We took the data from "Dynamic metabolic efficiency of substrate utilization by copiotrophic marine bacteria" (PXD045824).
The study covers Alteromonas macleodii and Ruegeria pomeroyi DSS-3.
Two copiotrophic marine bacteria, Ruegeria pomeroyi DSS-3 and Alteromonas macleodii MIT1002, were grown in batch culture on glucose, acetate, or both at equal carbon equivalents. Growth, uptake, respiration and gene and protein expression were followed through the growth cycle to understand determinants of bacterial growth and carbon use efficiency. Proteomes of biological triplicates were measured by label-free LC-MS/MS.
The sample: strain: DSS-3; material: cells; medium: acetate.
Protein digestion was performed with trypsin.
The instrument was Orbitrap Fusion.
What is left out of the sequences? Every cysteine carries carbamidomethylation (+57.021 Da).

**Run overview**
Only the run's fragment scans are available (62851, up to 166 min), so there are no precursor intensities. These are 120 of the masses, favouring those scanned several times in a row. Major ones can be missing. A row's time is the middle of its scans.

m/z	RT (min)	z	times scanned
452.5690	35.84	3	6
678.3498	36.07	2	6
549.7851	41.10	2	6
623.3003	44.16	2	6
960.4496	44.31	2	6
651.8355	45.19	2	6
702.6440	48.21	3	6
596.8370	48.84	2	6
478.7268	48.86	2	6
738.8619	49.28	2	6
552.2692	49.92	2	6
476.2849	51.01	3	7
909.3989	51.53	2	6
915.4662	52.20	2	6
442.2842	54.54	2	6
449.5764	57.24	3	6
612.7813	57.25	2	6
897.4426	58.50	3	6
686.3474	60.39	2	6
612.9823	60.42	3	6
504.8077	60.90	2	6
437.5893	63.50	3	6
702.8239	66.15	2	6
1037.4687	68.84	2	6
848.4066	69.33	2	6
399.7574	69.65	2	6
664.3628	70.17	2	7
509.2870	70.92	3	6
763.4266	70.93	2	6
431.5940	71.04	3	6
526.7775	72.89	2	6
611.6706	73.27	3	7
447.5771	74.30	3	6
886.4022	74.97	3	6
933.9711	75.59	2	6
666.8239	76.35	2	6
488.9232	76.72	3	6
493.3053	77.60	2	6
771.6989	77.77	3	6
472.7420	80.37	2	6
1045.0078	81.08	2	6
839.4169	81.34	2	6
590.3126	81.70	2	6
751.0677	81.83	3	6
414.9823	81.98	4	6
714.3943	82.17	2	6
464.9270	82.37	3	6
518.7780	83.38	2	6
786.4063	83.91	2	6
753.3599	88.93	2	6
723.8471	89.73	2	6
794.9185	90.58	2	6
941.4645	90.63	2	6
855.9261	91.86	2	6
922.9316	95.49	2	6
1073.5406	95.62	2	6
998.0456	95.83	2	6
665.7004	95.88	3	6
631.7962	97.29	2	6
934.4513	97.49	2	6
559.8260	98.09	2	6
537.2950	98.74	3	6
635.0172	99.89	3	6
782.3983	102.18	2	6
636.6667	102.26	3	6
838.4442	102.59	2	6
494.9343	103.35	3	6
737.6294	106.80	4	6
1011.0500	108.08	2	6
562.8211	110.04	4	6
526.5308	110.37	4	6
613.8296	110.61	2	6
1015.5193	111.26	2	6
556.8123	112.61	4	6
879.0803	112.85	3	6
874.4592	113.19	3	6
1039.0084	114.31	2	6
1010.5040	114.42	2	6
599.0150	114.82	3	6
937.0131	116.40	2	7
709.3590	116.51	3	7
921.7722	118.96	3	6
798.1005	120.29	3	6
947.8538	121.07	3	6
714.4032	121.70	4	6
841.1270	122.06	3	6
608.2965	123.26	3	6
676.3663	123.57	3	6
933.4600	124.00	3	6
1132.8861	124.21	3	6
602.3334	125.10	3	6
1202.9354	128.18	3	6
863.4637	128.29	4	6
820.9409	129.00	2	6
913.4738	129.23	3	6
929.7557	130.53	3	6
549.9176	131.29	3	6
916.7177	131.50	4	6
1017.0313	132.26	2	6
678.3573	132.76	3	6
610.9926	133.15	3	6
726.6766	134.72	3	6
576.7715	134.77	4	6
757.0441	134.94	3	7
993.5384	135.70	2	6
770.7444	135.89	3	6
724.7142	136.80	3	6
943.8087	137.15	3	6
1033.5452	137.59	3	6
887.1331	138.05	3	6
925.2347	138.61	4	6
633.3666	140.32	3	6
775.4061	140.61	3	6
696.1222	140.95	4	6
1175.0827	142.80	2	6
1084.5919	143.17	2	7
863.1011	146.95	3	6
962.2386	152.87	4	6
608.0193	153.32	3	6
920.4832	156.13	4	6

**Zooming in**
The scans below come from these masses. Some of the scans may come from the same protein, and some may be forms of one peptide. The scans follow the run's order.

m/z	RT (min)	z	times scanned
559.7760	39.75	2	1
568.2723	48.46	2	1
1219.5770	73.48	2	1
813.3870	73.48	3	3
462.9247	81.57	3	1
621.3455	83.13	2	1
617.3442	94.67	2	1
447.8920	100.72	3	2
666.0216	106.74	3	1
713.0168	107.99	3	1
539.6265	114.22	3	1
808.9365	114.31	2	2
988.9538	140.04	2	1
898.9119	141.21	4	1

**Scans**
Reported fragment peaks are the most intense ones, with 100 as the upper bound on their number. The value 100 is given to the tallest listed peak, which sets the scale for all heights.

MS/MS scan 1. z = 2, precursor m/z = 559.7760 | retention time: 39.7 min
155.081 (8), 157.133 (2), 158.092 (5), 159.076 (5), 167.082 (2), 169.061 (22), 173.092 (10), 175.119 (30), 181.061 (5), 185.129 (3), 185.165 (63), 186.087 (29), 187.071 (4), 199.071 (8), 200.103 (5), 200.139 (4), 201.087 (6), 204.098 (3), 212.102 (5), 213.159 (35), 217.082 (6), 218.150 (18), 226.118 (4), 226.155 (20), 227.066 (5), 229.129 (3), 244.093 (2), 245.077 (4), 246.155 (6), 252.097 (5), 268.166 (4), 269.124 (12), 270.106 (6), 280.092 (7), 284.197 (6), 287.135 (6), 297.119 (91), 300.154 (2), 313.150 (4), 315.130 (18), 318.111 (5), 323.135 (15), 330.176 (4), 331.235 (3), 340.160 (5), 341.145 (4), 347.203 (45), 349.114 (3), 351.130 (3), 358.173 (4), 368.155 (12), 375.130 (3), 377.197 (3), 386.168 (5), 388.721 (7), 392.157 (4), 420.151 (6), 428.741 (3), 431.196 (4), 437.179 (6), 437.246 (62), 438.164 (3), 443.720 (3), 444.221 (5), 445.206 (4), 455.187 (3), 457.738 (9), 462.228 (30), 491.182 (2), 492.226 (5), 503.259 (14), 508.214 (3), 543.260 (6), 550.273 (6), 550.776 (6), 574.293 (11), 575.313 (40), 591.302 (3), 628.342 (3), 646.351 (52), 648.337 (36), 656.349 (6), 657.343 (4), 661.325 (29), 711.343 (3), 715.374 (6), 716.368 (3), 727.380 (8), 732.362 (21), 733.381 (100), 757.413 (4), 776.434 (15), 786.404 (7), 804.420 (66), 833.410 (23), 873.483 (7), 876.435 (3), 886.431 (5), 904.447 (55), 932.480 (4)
Ranking:
#1 EGQASALDTAR (prob. 99%)
Source protein: DUF3179 domain-containing protein (SPO2232, Q5LR97)
Interpreted peaks:
175.119: y1
246.155: y2
347.203: y3
462.228: y4
575.313: y5
646.351: y6
733.381: y7
804.420: y8
932.480: y9
187.071: b2
315.130: b3
386.168: b4
158.092: y1-17
229.129: y2-17
330.176: y3-17
444.221: y4-18
445.206: y4-17
628.342: y6-18
715.374: y7-18
786.404: y8-18
457.738: y9-18^2
169.061: b2-18
297.119: b3-18
368.155: b4-18
455.187: b5-18
159.076: a2
287.135: a3
358.173: a4
155.081: internal TA-18
157.133: internal AL-28
173.092: internal TA
185.129: internal AL
186.087: internal GQ
199.071: internal DT-18
200.103: internal QA
217.082: internal DT
300.154: internal ALD
Probable co-eluting peptide: VIATASAGAAER (2+), giving b2 213.159, b3 284.197, y5 503.259, y6 574.293, y7 661.325, y8 732.362, y9 833.410, y10 904.447

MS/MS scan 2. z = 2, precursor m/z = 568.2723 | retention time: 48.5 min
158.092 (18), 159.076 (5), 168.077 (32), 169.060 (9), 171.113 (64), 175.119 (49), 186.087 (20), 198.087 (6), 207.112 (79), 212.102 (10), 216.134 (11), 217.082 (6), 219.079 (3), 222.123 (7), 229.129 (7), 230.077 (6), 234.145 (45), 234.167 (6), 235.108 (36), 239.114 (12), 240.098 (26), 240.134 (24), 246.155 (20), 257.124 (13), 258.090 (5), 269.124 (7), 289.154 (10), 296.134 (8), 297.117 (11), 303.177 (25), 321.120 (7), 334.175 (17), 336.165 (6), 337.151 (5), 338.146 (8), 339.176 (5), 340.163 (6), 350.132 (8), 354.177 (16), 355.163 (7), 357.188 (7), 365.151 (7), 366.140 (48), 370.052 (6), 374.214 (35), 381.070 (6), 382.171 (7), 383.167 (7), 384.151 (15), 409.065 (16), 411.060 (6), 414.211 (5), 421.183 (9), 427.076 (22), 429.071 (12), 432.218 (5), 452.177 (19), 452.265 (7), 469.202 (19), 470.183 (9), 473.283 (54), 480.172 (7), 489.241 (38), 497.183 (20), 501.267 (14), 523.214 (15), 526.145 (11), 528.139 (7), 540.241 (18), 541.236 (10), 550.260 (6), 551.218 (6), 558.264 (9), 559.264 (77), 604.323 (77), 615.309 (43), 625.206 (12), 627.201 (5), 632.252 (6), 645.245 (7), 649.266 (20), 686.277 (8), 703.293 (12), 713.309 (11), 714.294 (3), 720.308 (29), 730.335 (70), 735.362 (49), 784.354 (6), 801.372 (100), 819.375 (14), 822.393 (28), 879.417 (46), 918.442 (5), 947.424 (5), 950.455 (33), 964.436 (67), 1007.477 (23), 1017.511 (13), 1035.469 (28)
Ranking:
#1 QGAGSMMVQAR (prob. 99%)
Source protein: Ribonuclease P protein component (rnpA, Q5LW06)
Interpreted peaks:
175.119: y1
246.155: y2
374.214: y3
473.283: y4
604.323: y5
735.362: y6
822.393: y7
879.417: y8
950.455: y9
1007.477: y10
186.087: b2
257.124: b3
357.188: y3-17
168.077: b2-18
169.060: b2-17
239.114: b3-18
240.098: b3-17
296.134: b4-18
297.117: b4-17
383.167: b5-18
384.151: b5-17
645.245: b7-18
158.092: a2
229.129: a3
559.264: parent-18^2

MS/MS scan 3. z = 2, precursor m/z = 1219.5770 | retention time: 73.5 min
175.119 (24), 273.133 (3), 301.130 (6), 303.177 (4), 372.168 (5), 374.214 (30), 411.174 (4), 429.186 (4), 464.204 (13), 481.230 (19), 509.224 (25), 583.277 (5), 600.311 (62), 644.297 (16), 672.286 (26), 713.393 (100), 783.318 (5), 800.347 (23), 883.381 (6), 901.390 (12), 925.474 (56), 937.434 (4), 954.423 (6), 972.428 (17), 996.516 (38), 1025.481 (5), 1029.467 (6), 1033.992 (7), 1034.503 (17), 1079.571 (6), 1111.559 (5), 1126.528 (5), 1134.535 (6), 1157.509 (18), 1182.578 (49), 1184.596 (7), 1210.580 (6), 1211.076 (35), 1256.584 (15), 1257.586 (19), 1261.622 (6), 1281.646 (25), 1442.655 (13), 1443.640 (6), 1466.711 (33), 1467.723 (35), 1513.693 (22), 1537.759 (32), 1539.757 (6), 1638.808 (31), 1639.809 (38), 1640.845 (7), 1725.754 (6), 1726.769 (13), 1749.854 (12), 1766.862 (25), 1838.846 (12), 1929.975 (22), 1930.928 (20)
Ranking:
#1 WGQHYQTAGQVGEAPDLPEAQR (prob. 99%)
Source protein: Oligopeptide ABC transporter, periplasmic oligopeptide-binding protein (SPO0560, Q5LVY4)
Interpreted peaks:
175.119: y1
303.177: y2
374.214: y3
600.311: y5
713.393: y6
925.474: y8
996.516: y9
1182.578: y11
1281.646: y12
1466.711: y14
1537.759: y15
1638.808: y16
1766.862: y17
1033.992: y19^2
1126.528: y21^2
372.168: b3
509.224: b4
672.286: b5
800.347: b6
901.390: b7
972.428: b8
1029.467: b9
1157.509: b10
1256.584: b11
1442.655: b13
1513.693: b14
1725.754: b16
1838.846: b17
583.277: y5-17
1749.854: y17-17
1025.481: y19-17^2
783.318: b6-17
883.381: b7-18
954.423: b8-18
481.230: a4
644.297: a5
1210.580: parent-18^2
1211.076: parent-17^2
273.133: internal HY-28
301.130: internal HY
429.186: internal QHY
1257.586: b11 isotope
1467.723: y14 isotope
1639.809: y16 isotope

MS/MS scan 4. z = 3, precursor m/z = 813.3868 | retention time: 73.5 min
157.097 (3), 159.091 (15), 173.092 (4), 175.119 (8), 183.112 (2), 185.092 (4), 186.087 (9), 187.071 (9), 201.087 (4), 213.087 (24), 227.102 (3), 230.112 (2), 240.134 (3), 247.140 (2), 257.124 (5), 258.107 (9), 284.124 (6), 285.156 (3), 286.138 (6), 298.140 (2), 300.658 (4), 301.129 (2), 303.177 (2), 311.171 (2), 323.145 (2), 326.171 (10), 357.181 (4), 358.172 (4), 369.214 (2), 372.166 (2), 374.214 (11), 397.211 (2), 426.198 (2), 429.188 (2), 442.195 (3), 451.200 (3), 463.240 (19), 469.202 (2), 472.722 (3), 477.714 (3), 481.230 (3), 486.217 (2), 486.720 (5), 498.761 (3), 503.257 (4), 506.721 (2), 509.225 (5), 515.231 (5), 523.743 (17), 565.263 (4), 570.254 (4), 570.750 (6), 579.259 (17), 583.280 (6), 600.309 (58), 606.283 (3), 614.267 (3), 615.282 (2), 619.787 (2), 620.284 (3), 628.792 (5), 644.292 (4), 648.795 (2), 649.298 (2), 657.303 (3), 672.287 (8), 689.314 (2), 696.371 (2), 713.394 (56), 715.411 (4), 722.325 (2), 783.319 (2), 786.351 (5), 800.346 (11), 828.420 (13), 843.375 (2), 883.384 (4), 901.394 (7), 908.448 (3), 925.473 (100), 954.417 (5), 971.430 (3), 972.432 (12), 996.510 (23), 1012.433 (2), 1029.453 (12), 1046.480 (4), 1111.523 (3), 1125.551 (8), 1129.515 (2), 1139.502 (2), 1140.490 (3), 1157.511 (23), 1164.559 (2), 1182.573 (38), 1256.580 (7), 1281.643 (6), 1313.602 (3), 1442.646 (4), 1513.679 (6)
The same neutral mass as scan 3, in a different charge state and at about the same time. The peaks in common include that scan's y2, y3, y5, y6, y8, y9, y11 and y12.
Ranking:
#1 WGQHYQTAGQVGEAPDLPEAQR (prob. 99%)
Source protein: Oligopeptide ABC transporter, periplasmic oligopeptide-binding protein (SPO0560, Q5LVY4)
Interpreted peaks:
175.119: y1
303.177: y2
374.214: y3
503.257: y4
600.309: y5
300.658: y5^2
713.394: y6
828.420: y7
925.473: y8
463.240: y8^2
996.510: y9
498.761: y9^2
1125.551: y10
1182.573: y11
1281.643: y12
372.166: b3
509.225: b4
672.287: b5
800.346: b6
901.394: b7
451.200: b7^2
972.432: b8
486.720: b8^2
1029.453: b9
515.231: b9^2
1157.511: b10
579.259: b10^2
1256.580: b11
628.792: b11^2
1313.602: b12
657.303: b12^2
1442.646: b13
1513.679: b14
583.280: y5-17
696.371: y6-17
908.448: y8-17
1164.559: y11-18
783.319: b6-17
883.384: b7-18
442.195: b7-18^2
954.417: b8-18
477.714: b8-18^2
1012.433: b9-17
506.721: b9-17^2
1139.502: b10-18
1140.490: b10-17
570.254: b10-18^2
570.750: b10-17^2
619.787: b11-18^2
620.284: b11-17^2
648.795: b12-17^2
481.230: a4
644.292: a5
1129.515: a10
157.097: internal VG
173.092: internal TA
185.092: internal PD-28
186.087: internal GQ
187.071: internal GE
201.087: internal EA
213.087: internal PD
227.102: internal PE
230.112: internal QT
257.124: internal AGQ
258.107: internal GEA
284.124: internal APD
285.156: internal GQV
286.138: internal VGE
298.140: internal EAP
301.129: internal HY
323.145: internal GQH
326.171: internal PDL
358.172: internal QTAG
426.198: internal PEAQ
429.188: internal QHY
159.091: immonium W
649.298: b12-17^2 isotope

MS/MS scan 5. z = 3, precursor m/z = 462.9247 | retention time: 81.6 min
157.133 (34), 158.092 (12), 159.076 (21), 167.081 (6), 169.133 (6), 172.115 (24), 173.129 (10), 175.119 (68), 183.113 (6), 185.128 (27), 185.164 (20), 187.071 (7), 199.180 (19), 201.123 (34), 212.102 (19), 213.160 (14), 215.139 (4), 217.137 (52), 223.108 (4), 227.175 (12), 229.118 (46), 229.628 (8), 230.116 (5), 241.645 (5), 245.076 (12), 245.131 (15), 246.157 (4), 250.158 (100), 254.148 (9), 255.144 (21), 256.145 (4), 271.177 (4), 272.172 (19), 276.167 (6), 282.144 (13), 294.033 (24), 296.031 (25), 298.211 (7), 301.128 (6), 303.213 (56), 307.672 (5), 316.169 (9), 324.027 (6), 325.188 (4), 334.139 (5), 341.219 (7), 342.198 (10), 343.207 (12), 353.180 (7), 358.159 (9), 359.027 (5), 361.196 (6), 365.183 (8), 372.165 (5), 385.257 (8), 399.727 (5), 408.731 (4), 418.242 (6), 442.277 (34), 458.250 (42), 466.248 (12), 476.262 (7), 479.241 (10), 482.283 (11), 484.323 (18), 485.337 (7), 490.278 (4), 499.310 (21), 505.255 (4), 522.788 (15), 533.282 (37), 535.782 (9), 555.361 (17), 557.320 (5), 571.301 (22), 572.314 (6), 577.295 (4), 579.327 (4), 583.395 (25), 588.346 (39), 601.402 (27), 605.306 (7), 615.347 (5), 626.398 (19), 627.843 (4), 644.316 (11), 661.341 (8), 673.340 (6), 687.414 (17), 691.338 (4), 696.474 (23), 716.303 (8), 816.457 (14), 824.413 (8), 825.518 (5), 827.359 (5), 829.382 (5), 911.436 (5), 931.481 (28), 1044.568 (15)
Ranking:
#1 ASALLDEVGLDKR (prob. 99%)
Source protein: Oligopeptide ABC transporter, periplasmic oligopeptide-binding protein (SPO0560, Q5LVY4)
Interpreted peaks:
175.119: y1
303.213: y2
418.242: y3
588.346: y5
687.414: y6
816.457: y7
408.731: y7^2
931.481: y8
466.248: y8^2
1044.568: y9
522.788: y9^2
579.327: y10^2
159.076: b2
230.116: b3
571.301: b6
158.092: y1-17
399.727: y7-18^2
212.102: b3-18
325.188: b4-18
298.211: internal ALL
358.159: internal LDE
Probable co-eluting peptide: VEIVVIPR (2+), giving b2 229.118, y2 272.172, y3 385.257, y4 484.323, y5 583.395, y6 696.474, y7 825.518

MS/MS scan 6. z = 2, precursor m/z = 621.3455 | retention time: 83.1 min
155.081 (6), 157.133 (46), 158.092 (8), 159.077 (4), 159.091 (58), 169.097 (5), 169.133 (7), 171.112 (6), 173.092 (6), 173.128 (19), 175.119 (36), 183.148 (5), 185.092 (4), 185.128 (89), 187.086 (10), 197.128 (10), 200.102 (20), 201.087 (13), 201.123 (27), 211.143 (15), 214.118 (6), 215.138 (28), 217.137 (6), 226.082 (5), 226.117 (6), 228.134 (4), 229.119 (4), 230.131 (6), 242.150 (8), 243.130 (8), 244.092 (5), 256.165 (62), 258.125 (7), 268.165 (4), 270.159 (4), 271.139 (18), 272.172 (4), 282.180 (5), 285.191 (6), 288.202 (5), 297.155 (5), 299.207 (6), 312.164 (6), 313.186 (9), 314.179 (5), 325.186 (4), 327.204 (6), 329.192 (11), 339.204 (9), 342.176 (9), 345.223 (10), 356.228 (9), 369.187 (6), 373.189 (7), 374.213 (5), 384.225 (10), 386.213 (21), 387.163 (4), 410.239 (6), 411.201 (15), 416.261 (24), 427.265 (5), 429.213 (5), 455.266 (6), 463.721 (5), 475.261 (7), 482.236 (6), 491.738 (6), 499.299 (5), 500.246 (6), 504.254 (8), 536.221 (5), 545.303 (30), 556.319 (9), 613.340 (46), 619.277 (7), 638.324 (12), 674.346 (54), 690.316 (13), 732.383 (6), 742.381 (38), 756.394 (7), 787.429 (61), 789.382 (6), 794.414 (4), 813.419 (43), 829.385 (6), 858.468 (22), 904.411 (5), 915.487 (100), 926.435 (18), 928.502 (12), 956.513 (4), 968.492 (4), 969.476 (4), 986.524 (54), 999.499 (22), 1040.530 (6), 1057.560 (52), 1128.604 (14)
Ranking:
#1 LAAAGALEEAGLR (prob. 99%)
Source protein: DUF3179 domain-containing protein (SPO2232, Q5LR97)
Interpreted peaks:
175.119: y1
288.202: y2
345.223: y3
416.261: y4
545.303: y5
674.346: y6
787.429: y7
858.468: y8
915.487: y9
986.524: y10
1057.560: y11
1128.604: y12
185.128: b2
256.165: b3
327.204: b4
384.225: b5
158.092: y1-17
1040.530: y11-17
157.133: a2
299.207: a4
356.228: a5
171.112: internal GL
173.092: internal EA-28
200.102: internal AAG
201.087: internal EA
214.118: internal AAA
242.150: internal GAL
271.139: internal AAAG
313.186: internal AGAL
Probable co-eluting peptide: ELWAEGGIGPGR (2+), giving y3 329.192, y4 386.213, b3 429.213, y5 499.299, b4 500.246, y6 556.319, y7 613.340, y8 742.381, y9 813.419, y10 999.499

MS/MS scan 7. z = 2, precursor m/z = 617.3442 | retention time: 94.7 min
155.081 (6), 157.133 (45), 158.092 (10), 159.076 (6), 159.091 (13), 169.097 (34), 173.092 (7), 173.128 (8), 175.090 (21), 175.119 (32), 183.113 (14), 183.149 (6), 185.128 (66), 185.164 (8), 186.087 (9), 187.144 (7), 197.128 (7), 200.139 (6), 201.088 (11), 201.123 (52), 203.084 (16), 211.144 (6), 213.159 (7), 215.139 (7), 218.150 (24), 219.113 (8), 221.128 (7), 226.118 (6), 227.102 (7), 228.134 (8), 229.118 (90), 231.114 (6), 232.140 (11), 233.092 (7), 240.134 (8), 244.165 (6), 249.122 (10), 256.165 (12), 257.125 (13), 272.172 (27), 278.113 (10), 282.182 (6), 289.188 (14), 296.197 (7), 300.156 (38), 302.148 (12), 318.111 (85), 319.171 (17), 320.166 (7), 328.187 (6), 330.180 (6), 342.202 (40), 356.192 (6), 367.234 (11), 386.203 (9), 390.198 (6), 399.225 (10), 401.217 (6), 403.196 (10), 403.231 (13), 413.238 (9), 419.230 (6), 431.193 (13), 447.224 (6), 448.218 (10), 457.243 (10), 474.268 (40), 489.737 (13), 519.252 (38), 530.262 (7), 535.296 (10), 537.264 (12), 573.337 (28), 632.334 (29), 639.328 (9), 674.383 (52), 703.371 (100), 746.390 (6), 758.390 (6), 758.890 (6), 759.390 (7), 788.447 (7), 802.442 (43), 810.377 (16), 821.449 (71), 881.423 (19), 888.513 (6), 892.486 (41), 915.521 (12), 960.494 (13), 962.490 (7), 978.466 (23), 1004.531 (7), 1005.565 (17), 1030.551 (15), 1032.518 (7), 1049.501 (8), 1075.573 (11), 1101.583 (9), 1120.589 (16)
Ranking:
#1 IDLAFTVANAAK (prob. 99%)
Source protein: 6-phosphogluconate dehydrogenase domain protein (SPO2428, Q5LQR0)
Interpreted peaks:
218.150: y2
289.188: y3
403.231: y4
474.268: y5
573.337: y6
674.383: y7
821.449: y8
892.486: y9
1005.565: y10
1120.589: y11
229.118: b2
342.202: b3
413.238: b4
200.139: y2-18
386.203: y4-17
457.243: y5-17
201.123: a2
257.125: internal ANA
300.156: internal DLA
356.192: internal VANA
419.230: internal AFTV
447.224: internal DLAF
Probable co-eluting peptide: MADLVAIAESGR (2+), giving y1 175.119, b2 203.084, y2 232.140, b3 318.111, y3 319.171, b4 431.193, y4 448.218, y5 519.252, b5 530.262, y6 632.334, y7 703.371, y8 802.442, y9 915.521, y10 1030.551, y11 1101.583

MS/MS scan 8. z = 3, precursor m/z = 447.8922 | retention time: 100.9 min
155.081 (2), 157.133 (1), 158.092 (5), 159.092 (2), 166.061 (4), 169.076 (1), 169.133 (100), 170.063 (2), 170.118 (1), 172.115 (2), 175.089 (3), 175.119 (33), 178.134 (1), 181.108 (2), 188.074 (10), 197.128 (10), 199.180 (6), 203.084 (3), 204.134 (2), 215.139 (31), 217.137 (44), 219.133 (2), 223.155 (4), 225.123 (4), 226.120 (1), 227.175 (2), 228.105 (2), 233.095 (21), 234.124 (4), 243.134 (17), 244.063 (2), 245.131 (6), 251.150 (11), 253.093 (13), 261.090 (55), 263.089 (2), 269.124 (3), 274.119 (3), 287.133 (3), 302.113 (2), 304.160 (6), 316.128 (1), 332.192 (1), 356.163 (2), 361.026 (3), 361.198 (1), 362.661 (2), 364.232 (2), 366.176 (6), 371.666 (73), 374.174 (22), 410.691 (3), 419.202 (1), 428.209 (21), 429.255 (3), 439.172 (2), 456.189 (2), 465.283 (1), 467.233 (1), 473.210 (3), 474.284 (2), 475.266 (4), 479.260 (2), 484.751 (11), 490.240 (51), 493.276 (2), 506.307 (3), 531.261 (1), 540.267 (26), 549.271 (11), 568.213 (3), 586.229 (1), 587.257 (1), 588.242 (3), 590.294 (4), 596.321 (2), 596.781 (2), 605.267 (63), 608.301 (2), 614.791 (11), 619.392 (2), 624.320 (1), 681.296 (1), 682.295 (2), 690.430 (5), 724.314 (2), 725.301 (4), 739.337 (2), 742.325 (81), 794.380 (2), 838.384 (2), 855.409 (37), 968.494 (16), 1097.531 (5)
Ranking:
#1 LMELLHDWER (prob. 99%)
Source protein: Oligopeptide ABC transporter, periplasmic oligopeptide-binding protein (SPO0560, Q5LVY4)
Interpreted peaks:
175.119: y1
304.160: y2
490.240: y3
605.267: y4
742.325: y5
371.666: y5^2
855.409: y6
428.209: y6^2
968.494: y7
484.751: y7^2
1097.531: y8
549.271: y8^2
614.791: y9^2
245.131: b2
374.174: b3
158.092: y1-17
287.133: y2-17
473.210: y3-17
587.257: y4-18
588.242: y4-17
724.314: y5-18
725.301: y5-17
362.661: y5-18^2
838.384: y6-17
419.202: y6-18^2
540.267: y8-18^2
356.163: b3-18
217.137: a2
199.180: internal LL-28
215.139: internal EL-28
223.155: internal LH-28
225.123: internal EL-18
227.175: internal LL
233.095: internal ME-28
243.134: internal EL
251.150: internal LH
253.093: internal HD
261.090: internal ME
274.119: internal DW-28
302.113: internal DW
316.128: internal WE
364.232: internal LLH
366.176: internal LHD
439.172: internal HDW
479.260: internal LLHD
493.276: internal ELLH
568.213: internal HDWE
159.092: immonium W

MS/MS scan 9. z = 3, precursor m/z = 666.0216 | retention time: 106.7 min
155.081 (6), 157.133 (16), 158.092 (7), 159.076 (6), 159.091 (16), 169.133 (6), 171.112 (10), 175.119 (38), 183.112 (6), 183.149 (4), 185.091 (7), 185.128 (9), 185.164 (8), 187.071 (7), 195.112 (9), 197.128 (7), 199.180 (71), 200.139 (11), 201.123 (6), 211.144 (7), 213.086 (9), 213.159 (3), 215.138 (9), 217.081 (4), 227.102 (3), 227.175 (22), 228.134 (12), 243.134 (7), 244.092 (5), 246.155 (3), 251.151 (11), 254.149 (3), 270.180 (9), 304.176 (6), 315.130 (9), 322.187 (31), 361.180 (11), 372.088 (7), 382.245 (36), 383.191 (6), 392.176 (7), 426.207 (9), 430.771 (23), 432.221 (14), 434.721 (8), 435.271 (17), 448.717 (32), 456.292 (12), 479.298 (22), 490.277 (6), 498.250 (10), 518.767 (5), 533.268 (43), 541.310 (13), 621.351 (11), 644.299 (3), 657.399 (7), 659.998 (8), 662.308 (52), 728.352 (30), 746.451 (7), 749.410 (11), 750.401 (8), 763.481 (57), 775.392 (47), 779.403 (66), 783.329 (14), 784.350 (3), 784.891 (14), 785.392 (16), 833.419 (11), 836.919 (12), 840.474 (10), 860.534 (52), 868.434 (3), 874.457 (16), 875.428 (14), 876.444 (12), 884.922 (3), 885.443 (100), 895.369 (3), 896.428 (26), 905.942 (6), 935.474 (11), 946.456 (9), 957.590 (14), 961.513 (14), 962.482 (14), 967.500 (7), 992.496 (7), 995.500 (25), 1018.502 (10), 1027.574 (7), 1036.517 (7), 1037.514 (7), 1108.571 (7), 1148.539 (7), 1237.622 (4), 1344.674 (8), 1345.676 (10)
Ranking:
#1 LLPDGRPMELVIETAGER (prob. 99%)
Source protein: Oligopeptide ABC transporter, periplasmic oligopeptide-binding protein (SPO0560, Q5LVY4)
Interpreted peaks:
175.119: y1
361.180: y3
432.221: y4
533.268: y5
662.308: y6
775.392: y7
874.457: y8
1344.674: y12
779.403: y14^2
836.919: y15^2
885.443: y16^2
227.175: b2
158.092: y1-17
644.299: y6-18
876.444: y16-18^2
992.496: b9-17
199.180: a2
383.191: internal LPDG
426.207: internal PDGR
1345.676: y12 isotope
Probable co-eluting peptide: ALHLWQADTPPPPLPLAR (3+), giving b2 185.128, y2 246.155, b3 322.187, b4 435.271, y4 456.292, b5 621.351, b6 749.410, y7 763.481, y8 860.534, b8 935.474, y9 957.590, b9 1036.517

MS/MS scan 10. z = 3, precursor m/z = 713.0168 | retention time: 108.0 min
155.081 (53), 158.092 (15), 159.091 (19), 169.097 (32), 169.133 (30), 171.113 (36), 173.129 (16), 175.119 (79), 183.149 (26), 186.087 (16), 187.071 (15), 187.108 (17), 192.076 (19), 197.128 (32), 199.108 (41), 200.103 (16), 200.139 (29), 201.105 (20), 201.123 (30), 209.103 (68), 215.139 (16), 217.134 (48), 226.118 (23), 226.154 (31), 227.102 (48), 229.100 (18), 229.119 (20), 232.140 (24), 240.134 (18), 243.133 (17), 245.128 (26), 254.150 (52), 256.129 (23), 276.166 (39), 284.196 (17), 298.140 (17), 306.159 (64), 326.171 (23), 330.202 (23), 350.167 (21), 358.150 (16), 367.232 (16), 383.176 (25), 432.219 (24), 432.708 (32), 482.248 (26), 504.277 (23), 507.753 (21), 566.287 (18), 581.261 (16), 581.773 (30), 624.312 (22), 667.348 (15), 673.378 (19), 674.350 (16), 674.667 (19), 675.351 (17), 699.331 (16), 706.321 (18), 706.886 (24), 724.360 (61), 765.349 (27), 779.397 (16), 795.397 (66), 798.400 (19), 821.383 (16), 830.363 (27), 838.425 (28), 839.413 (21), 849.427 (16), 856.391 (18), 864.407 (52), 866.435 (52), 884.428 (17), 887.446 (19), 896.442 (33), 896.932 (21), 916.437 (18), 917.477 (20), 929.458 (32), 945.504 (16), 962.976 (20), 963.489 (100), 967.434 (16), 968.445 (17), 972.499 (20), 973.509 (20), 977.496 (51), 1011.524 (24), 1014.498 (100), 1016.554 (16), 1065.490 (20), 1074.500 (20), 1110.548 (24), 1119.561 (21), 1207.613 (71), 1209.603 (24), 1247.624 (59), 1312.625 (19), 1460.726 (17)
Ranking:
#1 VPMIGYHMPFPAAGYVETR selected as M+1 (prob. 99%)
Source protein: Metallo-beta-lactamase family protein (SPO0429, Q5LWB3)
Interpreted peaks:
175.119: y1
276.166: y2
504.277: y4
724.360: y6
795.397: y7
866.435: y8
963.489: y9
482.248: y9^2
1110.548: y10
1207.613: y11
197.128: b2
798.400: b7
158.092: y1-17
169.133: a2
200.103: internal AAG
240.134: internal PAA
358.150: internal GYH
699.331: internal PMIGYH

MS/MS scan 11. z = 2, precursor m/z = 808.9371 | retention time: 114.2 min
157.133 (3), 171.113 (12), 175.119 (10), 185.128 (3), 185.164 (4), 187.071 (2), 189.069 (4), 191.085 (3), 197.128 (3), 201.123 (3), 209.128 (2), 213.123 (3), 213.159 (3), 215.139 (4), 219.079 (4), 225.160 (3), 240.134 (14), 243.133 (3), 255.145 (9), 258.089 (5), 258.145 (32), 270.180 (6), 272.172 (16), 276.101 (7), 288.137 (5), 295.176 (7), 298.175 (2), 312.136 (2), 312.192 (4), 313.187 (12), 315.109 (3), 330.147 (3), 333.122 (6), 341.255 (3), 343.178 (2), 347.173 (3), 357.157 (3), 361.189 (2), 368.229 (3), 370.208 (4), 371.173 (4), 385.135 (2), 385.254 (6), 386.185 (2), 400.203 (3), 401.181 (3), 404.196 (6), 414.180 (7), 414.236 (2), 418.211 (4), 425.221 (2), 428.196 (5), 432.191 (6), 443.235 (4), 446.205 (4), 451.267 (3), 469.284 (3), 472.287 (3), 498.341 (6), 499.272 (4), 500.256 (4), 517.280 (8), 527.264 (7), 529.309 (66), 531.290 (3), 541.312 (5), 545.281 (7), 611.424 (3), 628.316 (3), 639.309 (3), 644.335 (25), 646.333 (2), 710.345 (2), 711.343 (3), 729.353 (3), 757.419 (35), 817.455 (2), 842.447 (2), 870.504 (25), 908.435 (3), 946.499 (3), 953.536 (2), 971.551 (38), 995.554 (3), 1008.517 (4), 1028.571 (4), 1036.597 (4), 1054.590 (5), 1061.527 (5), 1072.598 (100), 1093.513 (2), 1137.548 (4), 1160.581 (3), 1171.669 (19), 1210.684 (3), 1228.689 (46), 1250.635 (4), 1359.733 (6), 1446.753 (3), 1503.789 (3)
Ranking:
#1 LGSMGVTTLLDGSLPR (prob. 99%)
Source protein: Metallo-beta-lactamase family protein (SPO0429, Q5LWB3)
Interpreted peaks:
175.119: y1
272.172: y2
385.254: y3
472.287: y4
529.309: y5
644.335: y6
757.419: y7
870.504: y8
971.551: y9
1072.598: y10
1171.669: y11
1228.689: y12
1359.733: y13
1446.753: y14
1503.789: y15
171.113: b2
258.145: b3
446.205: b5
545.281: b6
255.145: y2-17
368.229: y3-17
953.536: y9-18
1054.590: y10-18
1210.684: y12-18
240.134: b3-18
371.173: b4-18
428.196: b5-18
527.264: b6-18
628.316: b7-18
729.353: b8-18
842.447: b9-18
418.211: a5
517.280: a6
189.069: internal MG
191.085: internal SM-28
197.128: internal TL-18
201.123: internal VT
215.139: internal TL
219.079: internal SM
258.089: internal GSM-18
276.101: internal GSM
288.137: internal MGV
298.175: internal SLP
333.122: internal GSMG

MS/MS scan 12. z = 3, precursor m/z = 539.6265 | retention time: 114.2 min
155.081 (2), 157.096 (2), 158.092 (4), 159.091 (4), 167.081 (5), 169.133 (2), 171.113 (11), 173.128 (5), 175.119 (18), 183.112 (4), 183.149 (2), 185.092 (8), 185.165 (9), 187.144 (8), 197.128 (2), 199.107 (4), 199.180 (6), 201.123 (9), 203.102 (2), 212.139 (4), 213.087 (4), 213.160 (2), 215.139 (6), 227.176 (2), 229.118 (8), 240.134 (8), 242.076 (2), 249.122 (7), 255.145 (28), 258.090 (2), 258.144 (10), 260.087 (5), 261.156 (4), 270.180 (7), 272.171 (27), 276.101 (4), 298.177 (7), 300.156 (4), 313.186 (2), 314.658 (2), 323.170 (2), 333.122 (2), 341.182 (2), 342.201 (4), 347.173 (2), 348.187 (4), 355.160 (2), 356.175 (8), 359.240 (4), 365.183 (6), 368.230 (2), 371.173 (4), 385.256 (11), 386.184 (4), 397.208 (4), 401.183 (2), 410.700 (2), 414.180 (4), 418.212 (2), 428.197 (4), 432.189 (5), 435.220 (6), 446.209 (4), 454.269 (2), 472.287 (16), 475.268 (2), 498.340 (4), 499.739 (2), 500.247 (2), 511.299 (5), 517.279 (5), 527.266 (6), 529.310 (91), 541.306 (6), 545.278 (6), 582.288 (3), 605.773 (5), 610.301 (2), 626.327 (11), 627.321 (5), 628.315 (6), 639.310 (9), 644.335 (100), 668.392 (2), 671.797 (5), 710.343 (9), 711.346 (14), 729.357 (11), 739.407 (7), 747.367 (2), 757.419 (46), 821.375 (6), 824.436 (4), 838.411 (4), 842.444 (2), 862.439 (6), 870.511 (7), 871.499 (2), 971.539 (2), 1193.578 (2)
Same neutral mass as scan 11, at another charge and at about the same time. Shared peaks include scan 11's y1, y2, y3, y4, y5, y6, y7 and y8.
Ranking:
#1 LGSMGVTTLLDGSLPR (prob. 99%)
Source protein: Metallo-beta-lactamase family protein (SPO0429, Q5LWB3)
Interpreted peaks:
175.119: y1
272.171: y2
385.256: y3
472.287: y4
529.310: y5
644.335: y6
757.419: y7
870.511: y8
171.113: b2
258.144: b3
446.209: b5
545.278: b6
747.367: b8
158.092: y1-17
255.145: y2-17
368.230: y3-17
511.299: y5-18
626.327: y6-18
739.407: y7-18
240.134: b3-18
371.173: b4-18
428.197: b5-18
527.266: b6-18
628.315: b7-18
729.357: b8-18
842.444: b9-18
418.212: a5
517.279: a6
157.096: internal GV
173.128: internal VT-28
183.112: internal VT-18
185.092: internal TT-18
187.144: internal TL-28
197.128: internal TL-18
199.180: internal LL-28
201.123: internal VT
203.102: internal TT
215.139: internal TL
227.176: internal LL
229.118: internal LD
242.076: internal DGS-18
258.090: internal GSM-18
260.087: internal DGS
276.101: internal GSM
298.177: internal SLP
333.122: internal GSMG
342.201: internal LLD
Probable co-eluting peptide: VLGVLEGIQAGFSSGGK (3+), giving b2 213.160, y3 261.156, b3 270.180, y4 348.187, y5 435.220, y6 582.288, y7 639.310, y8 710.343, y9 838.411

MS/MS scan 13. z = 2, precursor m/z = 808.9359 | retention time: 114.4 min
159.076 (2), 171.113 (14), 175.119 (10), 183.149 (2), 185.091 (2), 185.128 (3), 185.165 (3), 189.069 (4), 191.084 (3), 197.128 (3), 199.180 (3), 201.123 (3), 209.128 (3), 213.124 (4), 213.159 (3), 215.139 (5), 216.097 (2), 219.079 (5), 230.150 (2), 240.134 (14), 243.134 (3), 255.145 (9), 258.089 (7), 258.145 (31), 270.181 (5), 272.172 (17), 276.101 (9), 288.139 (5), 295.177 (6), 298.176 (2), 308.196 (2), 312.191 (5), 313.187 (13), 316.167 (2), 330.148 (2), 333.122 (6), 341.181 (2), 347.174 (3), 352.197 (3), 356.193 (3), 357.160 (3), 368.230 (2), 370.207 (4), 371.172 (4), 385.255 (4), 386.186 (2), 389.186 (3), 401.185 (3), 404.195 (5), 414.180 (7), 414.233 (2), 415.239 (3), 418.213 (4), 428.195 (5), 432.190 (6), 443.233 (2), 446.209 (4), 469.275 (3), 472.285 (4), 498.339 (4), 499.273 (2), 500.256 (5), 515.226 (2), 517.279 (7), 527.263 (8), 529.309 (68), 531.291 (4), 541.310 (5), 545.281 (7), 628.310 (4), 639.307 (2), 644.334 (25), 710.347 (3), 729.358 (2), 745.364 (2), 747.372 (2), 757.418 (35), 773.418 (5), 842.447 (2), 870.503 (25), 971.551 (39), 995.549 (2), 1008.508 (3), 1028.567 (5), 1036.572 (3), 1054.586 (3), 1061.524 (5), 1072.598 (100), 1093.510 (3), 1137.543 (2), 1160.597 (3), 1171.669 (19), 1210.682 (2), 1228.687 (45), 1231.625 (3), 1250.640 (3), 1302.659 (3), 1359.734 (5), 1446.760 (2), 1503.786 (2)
The same neutral mass as scan 12, at another charge and at about the same time. The peaks in common include that scan's y1, y2, y3, y4, y5, y6, y7 and y8.
Ranking:
#1 LGSMGVTTLLDGSLPR (prob. 99%)
Source protein: Metallo-beta-lactamase family protein (SPO0429, Q5LWB3)
Interpreted peaks:
175.119: y1
272.172: y2
385.255: y3
472.285: y4
529.309: y5
644.334: y6
757.418: y7
870.503: y8
971.551: y9
1072.598: y10
1171.669: y11
1228.687: y12
1359.734: y13
1446.760: y14
1503.786: y15
171.113: b2
258.145: b3
389.186: b4
446.209: b5
545.281: b6
747.372: b8
255.145: y2-17
368.230: y3-17
1054.586: y10-18
1210.682: y12-18
240.134: b3-18
371.172: b4-18
428.195: b5-18
527.263: b6-18
628.310: b7-18
729.358: b8-18
842.447: b9-18
230.150: a3
418.213: a5
517.279: a6
189.069: internal MG
191.084: internal SM-28
197.128: internal TL-18
201.123: internal VT
215.139: internal TL
219.079: internal SM
258.089: internal GSM-18
276.101: internal GSM
288.139: internal MGV
298.176: internal SLP
333.122: internal GSMG

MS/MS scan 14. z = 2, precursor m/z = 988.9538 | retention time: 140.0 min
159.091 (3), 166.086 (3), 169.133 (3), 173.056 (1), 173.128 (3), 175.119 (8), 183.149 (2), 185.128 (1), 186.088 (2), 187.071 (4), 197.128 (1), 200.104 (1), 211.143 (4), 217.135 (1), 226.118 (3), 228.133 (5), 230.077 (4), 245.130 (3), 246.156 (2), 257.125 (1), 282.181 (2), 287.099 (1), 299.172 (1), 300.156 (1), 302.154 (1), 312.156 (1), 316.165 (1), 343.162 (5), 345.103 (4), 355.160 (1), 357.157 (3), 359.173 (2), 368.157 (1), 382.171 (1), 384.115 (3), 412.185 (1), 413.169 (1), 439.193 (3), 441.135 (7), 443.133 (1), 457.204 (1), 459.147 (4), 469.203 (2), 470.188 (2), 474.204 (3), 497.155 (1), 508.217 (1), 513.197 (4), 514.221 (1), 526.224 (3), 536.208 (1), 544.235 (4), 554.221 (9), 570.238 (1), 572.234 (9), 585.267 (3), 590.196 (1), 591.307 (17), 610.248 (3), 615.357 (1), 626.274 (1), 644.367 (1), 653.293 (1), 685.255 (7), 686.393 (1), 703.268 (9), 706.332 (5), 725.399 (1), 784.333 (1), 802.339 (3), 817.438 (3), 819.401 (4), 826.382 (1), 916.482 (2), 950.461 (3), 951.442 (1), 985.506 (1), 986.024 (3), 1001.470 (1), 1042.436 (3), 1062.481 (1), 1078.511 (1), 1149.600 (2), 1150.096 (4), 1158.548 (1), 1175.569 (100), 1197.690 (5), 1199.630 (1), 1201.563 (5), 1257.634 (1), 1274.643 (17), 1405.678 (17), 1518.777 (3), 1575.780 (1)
Ranking:
#1 DGGDGGLMVPQMIDWMVR (prob. 99%)
Source protein: 6-phosphogluconate dehydrogenase domain protein (SPO2428, Q5LQR0)
Interpreted peaks:
175.119: y1
591.307: y4
706.332: y5
950.461: y7
1078.511: y8
1175.569: y9
1274.643: y10
1405.678: y11
1518.777: y12
1575.780: y13
173.056: b2
230.077: b3
345.103: b4
459.147: b6
572.234: b7
703.268: b8
802.339: b9
1158.548: y9-17
384.115: b5-18
441.135: b6-18
554.221: b7-18
685.255: b8-18
784.333: b9-18
544.235: a7
169.133: internal VP-28
197.128: internal VP
217.135: internal LM-28
226.118: internal PQ
228.133: internal GGL
245.130: internal LM
287.099: internal GGDG
302.154: internal GLM
343.162: internal DGGL
357.157: internal PQM
359.173: internal GGLM
585.267: internal PQMID
159.091: immonium W

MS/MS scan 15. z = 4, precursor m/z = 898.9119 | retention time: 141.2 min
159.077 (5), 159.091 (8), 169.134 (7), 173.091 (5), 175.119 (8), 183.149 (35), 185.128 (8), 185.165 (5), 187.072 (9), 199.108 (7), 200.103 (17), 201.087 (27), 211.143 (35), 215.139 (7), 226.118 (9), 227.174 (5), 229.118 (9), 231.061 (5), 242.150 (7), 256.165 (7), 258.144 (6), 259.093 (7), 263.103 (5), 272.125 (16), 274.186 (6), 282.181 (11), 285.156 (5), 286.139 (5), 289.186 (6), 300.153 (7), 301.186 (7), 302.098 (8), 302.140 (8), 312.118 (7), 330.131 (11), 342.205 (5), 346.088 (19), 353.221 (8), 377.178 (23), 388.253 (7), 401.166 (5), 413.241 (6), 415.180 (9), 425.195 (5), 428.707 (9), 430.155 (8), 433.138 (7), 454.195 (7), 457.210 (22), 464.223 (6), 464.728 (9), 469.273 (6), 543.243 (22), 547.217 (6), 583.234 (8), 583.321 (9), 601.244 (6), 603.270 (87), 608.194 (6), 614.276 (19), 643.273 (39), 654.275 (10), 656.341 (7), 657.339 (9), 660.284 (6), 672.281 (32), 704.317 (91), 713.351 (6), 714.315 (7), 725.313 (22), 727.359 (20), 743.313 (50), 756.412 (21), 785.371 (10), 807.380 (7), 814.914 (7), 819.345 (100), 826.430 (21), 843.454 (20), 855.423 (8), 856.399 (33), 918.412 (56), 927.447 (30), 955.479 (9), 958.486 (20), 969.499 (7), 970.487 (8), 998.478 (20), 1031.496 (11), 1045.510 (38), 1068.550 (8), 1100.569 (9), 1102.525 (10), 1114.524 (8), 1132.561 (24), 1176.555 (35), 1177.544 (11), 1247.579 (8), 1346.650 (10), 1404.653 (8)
Ranking: not identified
A peptide near this m/z would explain some peaks: DGQELALVELPIAGLMSDSPAAEVAAK (3+), giving y3 289.186, y4 388.253, b4 430.155, b5 543.243, b6 614.276, b7 727.359, b8 826.430, y9 843.454, b9 955.479, y10 958.486, y11 1045.510, b10 1068.550, y12 1176.555

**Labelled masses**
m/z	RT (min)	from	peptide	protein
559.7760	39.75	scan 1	EGQASALDTAR	DUF3179 domain-containing protein (Q5LR97)
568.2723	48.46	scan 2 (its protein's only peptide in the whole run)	QGAGSMMVQAR	rnpA (rests on one peptide)
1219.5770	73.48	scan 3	WGQHYQTAGQVGEAPDLPEAQR	Oligopeptide ABC transporter, periplasmic oligopeptide-binding protein (Q5LVY4)
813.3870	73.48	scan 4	WGQHYQTAGQVGEAPDLPEAQR	Oligopeptide ABC transporter, periplasmic oligopeptide-binding protein (Q5LVY4)
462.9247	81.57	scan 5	ASALLDEVGLDKR	Oligopeptide ABC transporter, periplasmic oligopeptide-binding protein (Q5LVY4)
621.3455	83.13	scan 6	LAAAGALEEAGLR	DUF3179 domain-containing protein (Q5LR97)
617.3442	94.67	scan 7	IDLAFTVANAAK	6-phosphogluconate dehydrogenase domain protein (Q5LQR0)
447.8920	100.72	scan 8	LMELLHDWER	Oligopeptide ABC transporter, periplasmic oligopeptide-binding protein (Q5LVY4)
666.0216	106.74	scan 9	LLPDGRPMELVIETAGER	Oligopeptide ABC transporter, periplasmic oligopeptide-binding protein (Q5LVY4)
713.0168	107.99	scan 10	VPMIGYHMPFPAAGYVETR selected as M+1	Metallo-beta-lactamase family protein (Q5LWB3)
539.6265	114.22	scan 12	LGSMGVTTLLDGSLPR	Metallo-beta-lactamase family protein (Q5LWB3)
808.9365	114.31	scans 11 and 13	LGSMGVTTLLDGSLPR	Metallo-beta-lactamase family protein (Q5LWB3)
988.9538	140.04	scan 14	DGGDGGLMVPQMIDWMVR	6-phosphogluconate dehydrogenase domain protein (Q5LQR0)
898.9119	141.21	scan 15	unassigned	-

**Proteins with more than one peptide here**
- Scans 1 and 6: 2 peptides of DUF3179 domain-containing protein (SPO2232, Q5LR97). These scans cover residues 257-269 and 274-284 of its 328 residues.
- Scans 3, 4, 5, 8 and 9: 4 peptides of Oligopeptide ABC transporter, periplasmic oligopeptide-binding protein (SPO0560, Q5LVY4). These scans cover residues 426-438, 445-462 and 537-568 of its 638 residues.
- Scans 7 and 14: 2 peptides of 6-phosphogluconate dehydrogenase domain protein (SPO2428, Q5LQR0). These scans cover residues 236-247 and 278-295 of its 302 residues.
- Scans 10, 11, 12 and 13: 2 peptides of Metallo-beta-lactamase family protein (SPO0429, Q5LWB3). These scans cover residues 45-60 and 277-295 of its 310 residues.